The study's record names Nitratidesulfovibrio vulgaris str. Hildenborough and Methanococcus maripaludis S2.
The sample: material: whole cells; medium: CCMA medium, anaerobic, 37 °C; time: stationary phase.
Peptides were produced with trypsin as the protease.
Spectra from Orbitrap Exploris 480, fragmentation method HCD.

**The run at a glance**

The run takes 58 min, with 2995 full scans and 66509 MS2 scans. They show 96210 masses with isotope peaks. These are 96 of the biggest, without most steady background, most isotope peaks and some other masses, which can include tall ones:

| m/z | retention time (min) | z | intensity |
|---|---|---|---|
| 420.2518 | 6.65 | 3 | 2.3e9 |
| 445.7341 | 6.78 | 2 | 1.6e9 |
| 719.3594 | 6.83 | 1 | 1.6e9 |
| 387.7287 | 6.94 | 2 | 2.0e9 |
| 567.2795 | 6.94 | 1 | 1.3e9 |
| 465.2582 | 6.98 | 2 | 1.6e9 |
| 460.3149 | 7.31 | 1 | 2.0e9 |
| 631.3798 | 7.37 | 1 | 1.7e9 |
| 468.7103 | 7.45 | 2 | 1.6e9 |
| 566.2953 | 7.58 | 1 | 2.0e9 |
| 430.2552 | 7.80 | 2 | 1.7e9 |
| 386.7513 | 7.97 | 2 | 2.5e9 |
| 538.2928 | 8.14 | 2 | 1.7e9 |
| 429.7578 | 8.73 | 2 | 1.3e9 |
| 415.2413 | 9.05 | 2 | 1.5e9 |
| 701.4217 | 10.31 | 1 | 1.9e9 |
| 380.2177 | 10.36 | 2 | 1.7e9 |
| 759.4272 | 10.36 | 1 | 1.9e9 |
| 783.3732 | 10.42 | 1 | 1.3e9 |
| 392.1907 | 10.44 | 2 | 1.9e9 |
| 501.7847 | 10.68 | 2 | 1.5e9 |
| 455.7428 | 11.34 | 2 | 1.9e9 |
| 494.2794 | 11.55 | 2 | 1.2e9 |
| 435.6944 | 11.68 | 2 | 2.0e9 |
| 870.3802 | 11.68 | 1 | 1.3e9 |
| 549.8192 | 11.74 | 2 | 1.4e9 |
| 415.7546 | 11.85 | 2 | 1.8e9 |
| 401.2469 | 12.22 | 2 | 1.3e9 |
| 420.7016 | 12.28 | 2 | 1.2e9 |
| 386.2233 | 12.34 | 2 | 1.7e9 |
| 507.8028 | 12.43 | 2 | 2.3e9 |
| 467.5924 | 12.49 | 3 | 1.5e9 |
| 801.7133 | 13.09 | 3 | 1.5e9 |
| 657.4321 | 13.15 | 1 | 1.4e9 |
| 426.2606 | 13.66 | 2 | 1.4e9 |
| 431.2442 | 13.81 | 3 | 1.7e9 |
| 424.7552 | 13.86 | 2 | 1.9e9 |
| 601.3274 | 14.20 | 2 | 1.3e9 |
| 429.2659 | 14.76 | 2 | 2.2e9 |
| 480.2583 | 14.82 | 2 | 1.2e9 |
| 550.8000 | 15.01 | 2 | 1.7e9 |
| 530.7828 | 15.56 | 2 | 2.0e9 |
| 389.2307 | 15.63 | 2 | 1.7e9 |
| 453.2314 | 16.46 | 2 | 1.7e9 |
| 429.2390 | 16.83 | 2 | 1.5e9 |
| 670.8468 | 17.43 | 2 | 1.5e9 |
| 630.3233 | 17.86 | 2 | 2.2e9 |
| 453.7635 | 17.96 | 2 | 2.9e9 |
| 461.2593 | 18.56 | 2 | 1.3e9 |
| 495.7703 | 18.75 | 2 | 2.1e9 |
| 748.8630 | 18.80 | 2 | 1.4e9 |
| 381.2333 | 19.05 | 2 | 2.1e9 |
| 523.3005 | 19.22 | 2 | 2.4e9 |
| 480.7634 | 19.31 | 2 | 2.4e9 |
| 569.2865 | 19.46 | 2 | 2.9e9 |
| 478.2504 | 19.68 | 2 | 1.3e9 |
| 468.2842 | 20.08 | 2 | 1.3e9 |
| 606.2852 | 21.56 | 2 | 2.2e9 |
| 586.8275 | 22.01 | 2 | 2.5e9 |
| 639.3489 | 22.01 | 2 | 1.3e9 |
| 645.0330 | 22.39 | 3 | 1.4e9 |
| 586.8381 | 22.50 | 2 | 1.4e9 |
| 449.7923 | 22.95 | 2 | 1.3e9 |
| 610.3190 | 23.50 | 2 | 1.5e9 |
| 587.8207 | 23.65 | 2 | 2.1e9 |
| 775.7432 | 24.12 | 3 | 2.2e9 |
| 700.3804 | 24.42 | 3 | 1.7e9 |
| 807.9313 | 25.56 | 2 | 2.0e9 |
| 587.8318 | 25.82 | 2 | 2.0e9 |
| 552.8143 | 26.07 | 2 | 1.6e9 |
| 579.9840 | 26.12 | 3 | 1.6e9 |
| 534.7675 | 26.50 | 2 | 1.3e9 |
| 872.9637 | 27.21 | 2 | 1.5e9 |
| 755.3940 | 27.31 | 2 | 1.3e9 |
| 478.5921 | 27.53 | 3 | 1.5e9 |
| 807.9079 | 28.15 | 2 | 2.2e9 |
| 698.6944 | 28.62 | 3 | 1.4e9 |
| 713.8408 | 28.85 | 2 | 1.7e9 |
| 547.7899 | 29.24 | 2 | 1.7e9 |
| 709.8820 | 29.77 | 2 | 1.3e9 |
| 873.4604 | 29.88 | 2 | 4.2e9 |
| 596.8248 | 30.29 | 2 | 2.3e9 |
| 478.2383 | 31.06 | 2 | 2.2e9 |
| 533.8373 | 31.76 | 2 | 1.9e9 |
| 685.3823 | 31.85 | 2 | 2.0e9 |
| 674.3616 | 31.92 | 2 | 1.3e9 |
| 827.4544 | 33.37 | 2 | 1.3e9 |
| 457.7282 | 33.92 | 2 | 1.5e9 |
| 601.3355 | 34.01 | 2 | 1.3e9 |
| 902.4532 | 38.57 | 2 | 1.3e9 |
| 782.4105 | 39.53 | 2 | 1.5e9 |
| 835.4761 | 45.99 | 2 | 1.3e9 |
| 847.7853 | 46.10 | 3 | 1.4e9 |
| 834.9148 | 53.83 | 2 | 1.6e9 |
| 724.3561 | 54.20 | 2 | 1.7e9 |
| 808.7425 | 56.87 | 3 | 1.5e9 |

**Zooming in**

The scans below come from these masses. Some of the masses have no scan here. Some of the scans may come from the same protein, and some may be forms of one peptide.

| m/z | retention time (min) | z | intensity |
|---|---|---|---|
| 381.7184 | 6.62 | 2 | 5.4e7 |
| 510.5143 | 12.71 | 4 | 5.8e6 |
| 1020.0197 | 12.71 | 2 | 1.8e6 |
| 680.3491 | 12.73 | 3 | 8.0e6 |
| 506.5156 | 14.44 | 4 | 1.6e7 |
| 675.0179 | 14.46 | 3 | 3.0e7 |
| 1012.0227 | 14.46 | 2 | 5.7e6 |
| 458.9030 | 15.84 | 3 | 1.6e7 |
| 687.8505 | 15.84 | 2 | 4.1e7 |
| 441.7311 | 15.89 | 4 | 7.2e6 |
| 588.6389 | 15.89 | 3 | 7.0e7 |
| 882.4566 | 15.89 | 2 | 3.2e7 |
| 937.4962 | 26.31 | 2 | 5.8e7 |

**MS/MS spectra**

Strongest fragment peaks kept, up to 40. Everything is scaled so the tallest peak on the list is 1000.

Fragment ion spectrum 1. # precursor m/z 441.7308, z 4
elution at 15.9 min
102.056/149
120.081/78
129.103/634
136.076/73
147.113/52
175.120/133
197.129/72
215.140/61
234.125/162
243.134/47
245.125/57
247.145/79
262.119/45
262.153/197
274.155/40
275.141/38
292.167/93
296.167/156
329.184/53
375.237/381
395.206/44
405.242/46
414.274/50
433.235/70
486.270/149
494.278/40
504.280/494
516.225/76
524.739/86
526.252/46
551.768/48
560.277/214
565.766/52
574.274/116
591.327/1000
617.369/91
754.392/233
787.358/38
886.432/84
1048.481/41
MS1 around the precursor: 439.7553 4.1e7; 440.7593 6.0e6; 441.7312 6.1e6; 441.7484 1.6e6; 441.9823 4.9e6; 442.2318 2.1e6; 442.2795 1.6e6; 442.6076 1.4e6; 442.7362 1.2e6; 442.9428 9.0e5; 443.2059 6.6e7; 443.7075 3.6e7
Identified fragments:
- 175.120: y1
- 262.153: y2
- 375.237: y3
- 504.280: y4
- 617.369: y5
- 262.119: b2
- 1048.481: b9
- 524.739: b9(2+)
- 574.274: b10(2+)
- 245.125: y2-17
- 486.270: y4-18
- 516.225: b9-17(2+)
- 565.766: b10-17(2+)
- 234.125: a2
- 102.056: imm E
- 120.081: imm F
First choice: NFKKDENDGVIEISR
Confidence in the match: 99%
Protein: Tungsten containing formylmethanofuran dehydrogenase, subunit F (fwdF, Q6LXV1, Methanococcus maripaludis)

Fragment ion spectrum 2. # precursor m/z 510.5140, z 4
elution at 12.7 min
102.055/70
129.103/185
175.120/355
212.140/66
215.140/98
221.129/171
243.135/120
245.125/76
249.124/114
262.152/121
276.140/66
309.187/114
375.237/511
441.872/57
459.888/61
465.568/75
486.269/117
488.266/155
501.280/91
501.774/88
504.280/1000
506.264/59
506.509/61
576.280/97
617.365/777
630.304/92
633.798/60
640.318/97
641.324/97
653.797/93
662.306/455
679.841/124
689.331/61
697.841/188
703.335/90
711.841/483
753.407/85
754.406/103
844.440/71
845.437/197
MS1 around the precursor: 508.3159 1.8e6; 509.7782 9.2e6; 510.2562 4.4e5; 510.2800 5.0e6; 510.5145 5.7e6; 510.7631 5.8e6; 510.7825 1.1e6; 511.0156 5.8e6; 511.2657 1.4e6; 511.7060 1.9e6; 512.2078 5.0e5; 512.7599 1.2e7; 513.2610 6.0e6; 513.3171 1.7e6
Against scan 1, this peptide measures about 275.13 Da heavier. Shared peaks include scan 1's y1, y2, y3, y4 and y5. Shifted by that mass, divided by the ion's charge: that scan's b9(2+) to 662.306 (b11(2+) here), b10(2+) to 711.841 (b12(2+) here).
Identified fragments:
- 175.120: y1
- 262.152: y2
- 375.237: y3
- 504.280: y4
- 617.365: y5
- 309.187: y5(2+)
- 501.774: y9(2+)
- 276.140: b2
- 576.280: b9(2+)
- 633.798: b10(2+)
- 662.306: b11(2+)
- 441.872: b11(3+)
- 711.841: b12(2+)
- 245.125: y2-17
- 486.269: y4-18
- 212.140: b2-64
- 653.797: b11-17(2+)
- 703.335: b12-17(2+)
- 506.264: parent-17(4+)
- 215.140: internal IE-28
- 243.135: internal IE
- 102.055: imm E
First choice: M(+15.99)KNFKKDENDGVIEISR
Confidence in the match: 98%
Protein: Tungsten containing formylmethanofuran dehydrogenase, subunit F (fwdF, Q6LXV1, Methanococcus maripaludis)

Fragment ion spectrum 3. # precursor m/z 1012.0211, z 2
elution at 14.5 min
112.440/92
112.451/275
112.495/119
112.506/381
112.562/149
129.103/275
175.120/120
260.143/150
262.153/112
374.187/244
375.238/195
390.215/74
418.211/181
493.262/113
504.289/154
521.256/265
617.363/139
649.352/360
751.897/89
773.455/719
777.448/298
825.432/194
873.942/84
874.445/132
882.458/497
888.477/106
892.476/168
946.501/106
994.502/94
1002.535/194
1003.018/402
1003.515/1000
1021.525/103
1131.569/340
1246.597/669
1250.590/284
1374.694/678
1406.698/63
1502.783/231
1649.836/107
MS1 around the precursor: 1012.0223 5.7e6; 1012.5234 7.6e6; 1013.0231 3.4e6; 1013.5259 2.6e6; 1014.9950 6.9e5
Relative to scan 2, this peptide measures about 16.00 Da lighter. Shared peaks include scan 2's y1, y2, y3 and y5. Moved by the same mass: that scan's b2 to 260.143.
Identified fragments:
- 175.120: y1
- 262.153: y2
- 375.238: y3
- 617.363: y5
- 773.455: y7
- 888.477: y8
- 1002.535: y9
- 1131.569: y10
- 1246.597: y11
- 1374.694: y12
- 1502.783: y13
- 751.897: y13(2+)
- 825.432: y14(2+)
- 882.458: y15(2+)
- 946.501: y16(2+)
- 260.143: b2
- 374.187: b3
- 521.256: b4
- 649.352: b5
- 777.448: b6
- 892.476: b7
- 1021.525: b8
- 1250.590: b10
- 873.942: y15-17(2+)
- 493.262: a4
- 1003.018: parent-18(2+)
- 1003.515: parent-17(2+)
- 390.215: internal KNF
- 874.445: y15-17(2+) M+1
First choice: MKNFKKDENDGVIEISR
Confidence in the match: 99%
Protein: Tungsten containing formylmethanofuran dehydrogenase, subunit F (fwdF, Q6LXV1, Methanococcus maripaludis)

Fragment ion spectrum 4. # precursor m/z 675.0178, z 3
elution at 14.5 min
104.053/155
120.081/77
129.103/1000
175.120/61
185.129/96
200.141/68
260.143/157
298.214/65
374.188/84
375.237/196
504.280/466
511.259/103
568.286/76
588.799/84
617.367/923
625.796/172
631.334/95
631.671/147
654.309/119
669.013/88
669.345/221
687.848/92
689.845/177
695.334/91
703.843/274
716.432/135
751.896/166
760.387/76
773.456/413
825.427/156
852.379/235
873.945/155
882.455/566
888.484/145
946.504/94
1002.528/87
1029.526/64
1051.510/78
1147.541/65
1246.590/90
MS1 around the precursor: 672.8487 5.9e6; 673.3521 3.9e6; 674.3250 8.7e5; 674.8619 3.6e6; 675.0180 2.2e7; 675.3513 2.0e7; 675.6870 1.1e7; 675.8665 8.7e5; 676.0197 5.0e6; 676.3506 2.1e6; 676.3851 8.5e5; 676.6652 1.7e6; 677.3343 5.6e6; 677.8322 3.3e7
The same neutral mass as scan 3, in a different charge state and at about the same time. The peaks in common include scan 3's y7, y8, y9, y11, y13(2+), y14(2+), y15(2+) and y16(2+).
Identified fragments:
- 175.120: y1
- 375.237: y3
- 504.280: y4
- 617.367: y5
- 716.432: y6
- 773.456: y7
- 888.484: y8
- 1002.528: y9
- 1246.590: y11
- 687.848: y12(2+)
- 751.896: y13(2+)
- 825.427: y14(2+)
- 882.455: y15(2+)
- 946.504: y16(2+)
- 260.143: b2
- 374.188: b3
- 511.259: b8(2+)
- 568.286: b9(2+)
- 625.796: b10(2+)
- 654.309: b11(2+)
- 703.843: b12(2+)
- 760.387: b13(2+)
- 873.945: y15-17(2+)
- 631.334: b5-18
- 695.334: b12-17(2+)
- 669.013: parent-18(3+)
- 669.345: parent-17(3+)
- 104.053: imm M
- 120.081: imm F
First choice: MKNFKKDENDGVIEISR
Confidence in the match: 99%
Protein: Tungsten containing formylmethanofuran dehydrogenase, subunit F (fwdF, Q6LXV1, Methanococcus maripaludis)

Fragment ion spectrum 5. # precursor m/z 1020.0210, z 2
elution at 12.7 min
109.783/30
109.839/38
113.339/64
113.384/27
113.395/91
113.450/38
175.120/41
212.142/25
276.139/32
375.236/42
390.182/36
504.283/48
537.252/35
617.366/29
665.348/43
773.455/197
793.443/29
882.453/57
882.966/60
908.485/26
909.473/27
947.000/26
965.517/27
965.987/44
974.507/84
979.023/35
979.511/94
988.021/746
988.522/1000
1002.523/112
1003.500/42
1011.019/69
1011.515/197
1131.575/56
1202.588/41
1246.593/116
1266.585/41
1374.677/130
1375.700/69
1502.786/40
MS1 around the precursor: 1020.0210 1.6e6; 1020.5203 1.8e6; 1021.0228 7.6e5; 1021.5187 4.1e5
The same neutral mass as scan 2, at another charge and at about the same time. Recurring here: that scan's b2, y1, y3, y4 and y5.
Identified fragments:
- 175.120: y1
- 375.236: y3
- 504.283: y4
- 617.366: y5
- 773.455: y7
- 1002.523: y9
- 1131.575: y10
- 1246.593: y11
- 1374.677: y12
- 1502.786: y13
- 882.453: y15(2+)
- 276.139: b2
- 390.182: b3
- 537.252: b4
- 665.348: b5
- 793.443: b6
- 1266.585: b10
- 212.142: b2-64
- 1202.588: b10-64
- 988.021: parent-64(2+)
- 1011.019: parent-18(2+)
- 1011.515: parent-17(2+)
- 988.522: parent-64(2+) M+1
First choice: M(+15.99)KNFKKDENDGVIEISR
Confidence in the match: 99%
Protein: Tungsten containing formylmethanofuran dehydrogenase, subunit F (fwdF, Q6LXV1, Methanococcus maripaludis)

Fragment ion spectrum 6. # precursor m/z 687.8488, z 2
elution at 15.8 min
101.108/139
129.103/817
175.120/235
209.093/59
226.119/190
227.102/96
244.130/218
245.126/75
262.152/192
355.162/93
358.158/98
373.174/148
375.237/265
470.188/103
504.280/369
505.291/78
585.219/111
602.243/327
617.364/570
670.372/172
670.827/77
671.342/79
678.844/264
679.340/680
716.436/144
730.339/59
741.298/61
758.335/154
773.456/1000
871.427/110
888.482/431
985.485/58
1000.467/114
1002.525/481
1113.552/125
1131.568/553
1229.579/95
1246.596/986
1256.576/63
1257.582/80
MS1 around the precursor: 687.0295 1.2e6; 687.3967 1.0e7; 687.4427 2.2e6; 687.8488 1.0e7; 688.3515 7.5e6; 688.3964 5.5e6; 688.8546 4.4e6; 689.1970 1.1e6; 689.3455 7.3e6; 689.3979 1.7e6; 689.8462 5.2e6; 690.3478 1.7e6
Against scan 1, the neutral mass is about 389.21 Da lighter. The peaks in common include that scan's y1, y2, y3, y4 and y5.
Identified fragments:
- 175.120: y1
- 262.152: y2
- 375.237: y3
- 504.280: y4
- 617.364: y5
- 716.436: y6
- 773.456: y7
- 888.482: y8
- 1002.525: y9
- 1131.568: y10
- 1246.596: y11
- 244.130: b2
- 373.174: b3
- 602.243: b5
- 758.335: b7
- 871.427: b8
- 1000.467: b9
- 1113.552: b10
- 245.126: y2-17
- 1229.579: y11-17
- 226.119: b2-18
- 227.102: b2-17
- 355.162: b3-18
- 470.188: b4-17
- 585.219: b5-17
- 101.108: a1
- 730.339: a7
- 678.844: parent-18(2+)
- 679.340: parent-17(2+)
First choice: KDENDGVIEISR
Confidence in the match: 99%
Protein: Tungsten containing formylmethanofuran dehydrogenase, subunit F (fwdF, Q6LXV1, Methanococcus maripaludis)

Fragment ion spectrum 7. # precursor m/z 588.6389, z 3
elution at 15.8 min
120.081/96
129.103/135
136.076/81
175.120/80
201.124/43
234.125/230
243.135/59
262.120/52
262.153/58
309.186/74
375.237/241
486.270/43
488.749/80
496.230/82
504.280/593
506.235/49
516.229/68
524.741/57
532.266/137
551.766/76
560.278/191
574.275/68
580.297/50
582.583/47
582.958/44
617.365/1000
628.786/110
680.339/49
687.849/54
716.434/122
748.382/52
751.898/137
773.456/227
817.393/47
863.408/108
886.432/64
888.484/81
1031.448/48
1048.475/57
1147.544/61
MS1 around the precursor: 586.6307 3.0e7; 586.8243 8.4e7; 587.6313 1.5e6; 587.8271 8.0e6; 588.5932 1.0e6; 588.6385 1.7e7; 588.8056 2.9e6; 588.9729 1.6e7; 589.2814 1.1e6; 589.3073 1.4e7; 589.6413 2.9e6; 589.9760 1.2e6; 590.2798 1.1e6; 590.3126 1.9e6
The same neutral mass as scan 1, in a different charge state and at about the same time. Shared peaks include that scan's b9, b9(2+), b10(2+), y1, y2, y3, y4 and y5.
Identified fragments:
- 175.120: y1
- 262.153: y2
- 375.237: y3
- 504.280: y4
- 617.365: y5
- 309.186: y5(2+)
- 716.434: y6
- 773.456: y7
- 888.484: y8
- 687.849: y12(2+)
- 751.898: y13(2+)
- 262.120: b2
- 496.230: b8(2+)
- 1048.475: b9
- 524.741: b9(2+)
- 1147.544: b10
- 574.275: b10(2+)
- 486.270: y4-18
- 1031.448: b9-17
- 516.229: b9-17(2+)
- 234.125: a2
- 582.958: parent-17(3+)
- 201.124: internal IS
- 243.135: internal IE
- 120.081: imm F
First choice: NFKKDENDGVIEISR
Confidence in the match: 99%
Protein: Tungsten containing formylmethanofuran dehydrogenase, subunit F (fwdF, Q6LXV1, Methanococcus maripaludis)

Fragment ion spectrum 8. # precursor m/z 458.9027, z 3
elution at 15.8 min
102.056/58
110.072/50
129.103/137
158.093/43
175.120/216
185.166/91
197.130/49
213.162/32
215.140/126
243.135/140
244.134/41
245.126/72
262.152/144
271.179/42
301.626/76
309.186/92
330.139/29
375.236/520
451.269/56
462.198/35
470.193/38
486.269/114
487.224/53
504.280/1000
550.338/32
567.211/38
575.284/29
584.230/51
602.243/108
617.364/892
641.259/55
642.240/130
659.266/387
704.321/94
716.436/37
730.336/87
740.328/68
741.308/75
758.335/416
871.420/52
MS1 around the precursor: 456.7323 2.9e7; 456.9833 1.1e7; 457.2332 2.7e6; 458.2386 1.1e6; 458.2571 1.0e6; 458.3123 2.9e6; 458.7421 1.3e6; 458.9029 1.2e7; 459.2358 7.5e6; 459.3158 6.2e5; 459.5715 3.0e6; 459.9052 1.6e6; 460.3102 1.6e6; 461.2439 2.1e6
The same neutral mass as scan 6, at another charge and at about the same time. The peaks in common include that scan's b7, b8, y1, y2, y3, y4, y5 and y6.
Identified fragments:
- 175.120: y1
- 262.152: y2
- 375.236: y3
- 504.280: y4
- 617.364: y5
- 309.186: y5(2+)
- 716.436: y6
- 602.243: b5
- 301.626: b5(2+)
- 659.266: b6
- 330.139: b6(2+)
- 758.335: b7
- 871.420: b8
- 158.093: y1-17
- 245.126: y2-17
- 486.269: y4-18
- 470.193: b4-17
- 584.230: b5-18
- 641.259: b6-18
- 642.240: b6-17
- 740.328: b7-18
- 741.308: b7-17
- 730.336: a7
- 185.166: internal VI-28
- 213.162: internal VI
- 215.140: internal IE-28
- 243.135: internal IE
- 102.056: imm E
First choice: KDENDGVIEISR
Confidence in the match: 99%
Protein: Tungsten containing formylmethanofuran dehydrogenase, subunit F (fwdF, Q6LXV1, Methanococcus maripaludis)

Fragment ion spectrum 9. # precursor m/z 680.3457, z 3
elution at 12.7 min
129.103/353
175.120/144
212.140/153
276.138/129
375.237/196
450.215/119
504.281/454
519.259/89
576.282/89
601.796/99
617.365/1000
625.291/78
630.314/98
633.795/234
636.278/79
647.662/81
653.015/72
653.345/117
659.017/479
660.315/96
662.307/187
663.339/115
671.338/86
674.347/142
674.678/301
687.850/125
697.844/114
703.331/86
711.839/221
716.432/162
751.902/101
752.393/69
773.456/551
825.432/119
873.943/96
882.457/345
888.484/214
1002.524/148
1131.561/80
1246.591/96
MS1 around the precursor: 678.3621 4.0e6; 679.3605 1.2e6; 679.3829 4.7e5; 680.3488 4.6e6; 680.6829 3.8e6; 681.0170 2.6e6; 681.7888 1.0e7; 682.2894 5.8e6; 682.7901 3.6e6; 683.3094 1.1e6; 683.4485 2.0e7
The same neutral mass as scan 2, at another charge and at about the same time. Recurring here: that scan's b9(2+), b10(2+), b11(2+), b12(2+), y1, y3, y4 and y5.
Identified fragments:
- 175.120: y1
- 375.237: y3
- 504.281: y4
- 617.365: y5
- 716.432: y6
- 773.456: y7
- 888.484: y8
- 1002.524: y9
- 1131.561: y10
- 1246.591: y11
- 687.850: y12(2+)
- 751.902: y13(2+)
- 825.432: y14(2+)
- 882.457: y15(2+)
- 276.138: b2
- 519.259: b8(2+)
- 576.282: b9(2+)
- 633.795: b10(2+)
- 662.307: b11(2+)
- 711.839: b12(2+)
- 873.943: y15-17(2+)
- 212.140: b2-64
- 703.331: b12-17(2+)
- 659.017: parent-64(3+)
- 674.347: parent-18(3+)
- 674.678: parent-17(3+)
First choice: M(+15.99)KNFKKDENDGVIEISR
Confidence in the match: 90%
Protein: Tungsten containing formylmethanofuran dehydrogenase, subunit F (fwdF, Q6LXV1, Methanococcus maripaludis)

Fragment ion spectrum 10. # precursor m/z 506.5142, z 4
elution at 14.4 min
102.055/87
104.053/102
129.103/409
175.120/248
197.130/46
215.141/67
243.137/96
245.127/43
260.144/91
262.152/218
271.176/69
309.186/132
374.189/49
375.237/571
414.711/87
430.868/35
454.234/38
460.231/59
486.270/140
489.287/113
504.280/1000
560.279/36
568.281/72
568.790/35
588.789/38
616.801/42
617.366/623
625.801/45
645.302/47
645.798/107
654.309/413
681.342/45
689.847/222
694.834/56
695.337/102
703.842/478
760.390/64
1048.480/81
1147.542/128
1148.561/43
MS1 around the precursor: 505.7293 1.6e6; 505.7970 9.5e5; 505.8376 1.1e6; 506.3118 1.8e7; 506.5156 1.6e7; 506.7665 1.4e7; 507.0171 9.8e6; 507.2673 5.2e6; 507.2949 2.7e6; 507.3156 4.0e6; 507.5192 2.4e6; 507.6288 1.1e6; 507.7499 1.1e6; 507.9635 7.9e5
The same neutral mass as scan 3, in a different charge state and at about the same time. Shared peaks include scan 3's b2, b3, y1, y2, y3 and y5.
Identified fragments:
- 175.120: y1
- 262.152: y2
- 375.237: y3
- 504.280: y4
- 617.366: y5
- 309.186: y5(2+)
- 260.144: b2
- 374.189: b3
- 568.281: b9(2+)
- 625.801: b10(2+)
- 654.309: b11(2+)
- 703.842: b12(2+)
- 760.390: b13(2+)
- 245.127: y2-17
- 486.270: y4-18
- 645.302: b11-18(2+)
- 645.798: b11-17(2+)
- 694.834: b12-18(2+)
- 695.337: b12-17(2+)
- 215.141: internal IE-28
- 243.137: internal IE
- 102.055: imm E
- 104.053: imm M
First choice: MKNFKKDENDGVIEISR
Confidence in the match: 98%
Protein: Tungsten containing formylmethanofuran dehydrogenase, subunit F (fwdF, Q6LXV1, Methanococcus maripaludis)

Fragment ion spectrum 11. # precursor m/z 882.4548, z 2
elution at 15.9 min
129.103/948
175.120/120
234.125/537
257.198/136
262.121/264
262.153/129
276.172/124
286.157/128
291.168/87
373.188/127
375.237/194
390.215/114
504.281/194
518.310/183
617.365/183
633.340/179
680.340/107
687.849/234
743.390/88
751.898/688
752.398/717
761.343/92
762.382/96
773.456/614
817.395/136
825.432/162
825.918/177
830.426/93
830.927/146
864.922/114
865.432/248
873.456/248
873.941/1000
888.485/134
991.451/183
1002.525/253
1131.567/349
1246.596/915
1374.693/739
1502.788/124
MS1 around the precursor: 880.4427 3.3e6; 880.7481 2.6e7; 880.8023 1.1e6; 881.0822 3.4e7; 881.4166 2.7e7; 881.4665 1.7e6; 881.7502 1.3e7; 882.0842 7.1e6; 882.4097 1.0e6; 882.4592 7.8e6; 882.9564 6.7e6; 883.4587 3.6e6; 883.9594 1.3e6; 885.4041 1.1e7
Same neutral mass as scan 7, at another charge and at about the same time. The peaks in common include that scan's y2, y3, y4, y5, y7, y8, y12(2+) and y13(2+).
Identified fragments:
- 175.120: y1
- 262.153: y2
- 375.237: y3
- 504.281: y4
- 617.365: y5
- 773.456: y7
- 888.485: y8
- 1002.525: y9
- 1131.567: y10
- 1246.596: y11
- 1374.693: y12
- 687.849: y12(2+)
- 1502.788: y13
- 751.898: y13(2+)
- 825.432: y14(2+)
- 262.121: b2
- 390.215: b3
- 518.310: b4
- 633.340: b5
- 762.382: b6
- 991.451: b8
- 743.390: y13-17(2+)
- 373.188: b3-17
- 234.125: a2
- 873.456: parent-18(2+)
- 873.941: parent-17(2+)
- 257.198: internal KK
- 276.172: internal FK
- 752.398: y13(2+) M+1
First choice: NFKKDENDGVIEISR
Confidence in the match: 99%
Protein: Tungsten containing formylmethanofuran dehydrogenase, subunit F (fwdF, Q6LXV1, Methanococcus maripaludis)

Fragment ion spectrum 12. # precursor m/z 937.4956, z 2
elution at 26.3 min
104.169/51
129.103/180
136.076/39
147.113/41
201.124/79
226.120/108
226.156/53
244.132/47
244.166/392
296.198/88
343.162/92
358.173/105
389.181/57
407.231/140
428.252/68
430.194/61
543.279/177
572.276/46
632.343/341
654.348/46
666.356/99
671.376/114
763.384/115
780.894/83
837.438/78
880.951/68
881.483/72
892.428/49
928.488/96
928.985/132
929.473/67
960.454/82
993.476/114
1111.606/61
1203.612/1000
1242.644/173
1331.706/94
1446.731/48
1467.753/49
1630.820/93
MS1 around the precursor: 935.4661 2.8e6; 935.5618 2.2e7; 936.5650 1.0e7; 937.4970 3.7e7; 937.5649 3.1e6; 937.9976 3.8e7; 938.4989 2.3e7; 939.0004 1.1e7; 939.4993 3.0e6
Identified fragments:
- 147.113: y1
- 244.166: y2
- 407.231: y3
- 632.343: y5
- 763.384: y6
- 892.428: y7
- 993.476: y8
- 1203.612: y10
- 1331.706: y11
- 666.356: y11(2+)
- 1446.731: y12
- 780.894: y13(2+)
- 837.438: y14(2+)
- 880.951: y15(2+)
- 201.124: b2
- 428.252: b4
- 543.279: b5
- 671.376: b6
- 1111.606: b10
- 1242.644: b11
- 1467.753: b13
- 1630.820: b14
- 129.103: y1-18
- 226.156: y2-18
- 296.198: b3-18
- 654.348: b6-17
- 928.488: parent-18(2+)
- 928.985: parent-17(2+)
- 226.120: internal PQ
- 244.132: internal DK
- 343.162: internal IND
- 358.173: internal NDK
- 389.181: internal PQY
- 430.194: internal SIND
- 572.276: internal PITEM
- 136.076: imm Y
First choice: LSINDKPITEMPQYPK
Confidence in the match: 99%
Protein: Tungsten containing formylmethanofuran dehydrogenase, subunit F (fwdF, Q6LXV1, Methanococcus maripaludis)

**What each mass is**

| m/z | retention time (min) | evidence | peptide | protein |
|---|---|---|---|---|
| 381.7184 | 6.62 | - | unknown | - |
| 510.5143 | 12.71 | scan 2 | M(+15.99)KNFKKDENDGVIEISR | fwdF |
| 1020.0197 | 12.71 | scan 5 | M(+15.99)KNFKKDENDGVIEISR | fwdF |
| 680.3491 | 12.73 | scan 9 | M(+15.99)KNFKKDENDGVIEISR | fwdF |
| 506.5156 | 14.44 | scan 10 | MKNFKKDENDGVIEISR | fwdF |
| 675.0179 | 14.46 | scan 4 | MKNFKKDENDGVIEISR | fwdF |
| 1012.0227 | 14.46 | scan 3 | MKNFKKDENDGVIEISR | fwdF |
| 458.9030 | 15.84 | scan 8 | KDENDGVIEISR | fwdF |
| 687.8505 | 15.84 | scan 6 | KDENDGVIEISR | fwdF |
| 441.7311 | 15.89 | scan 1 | NFKKDENDGVIEISR | fwdF |
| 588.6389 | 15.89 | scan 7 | NFKKDENDGVIEISR | fwdF |
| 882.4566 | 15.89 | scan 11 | NFKKDENDGVIEISR | fwdF |
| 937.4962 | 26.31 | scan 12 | LSINDKPITEMPQYPK | fwdF |

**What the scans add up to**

- Scans 1, 2, 3, 4, 5, 6, 7, 8, 9, 10, 11 and 12: 4 peptides of Tungsten containing formylmethanofuran dehydrogenase, subunit F (fwdF, Q6LXV1, Methanococcus maripaludis). These scans cover residues 1-17 and 88-103 of its 352 residues.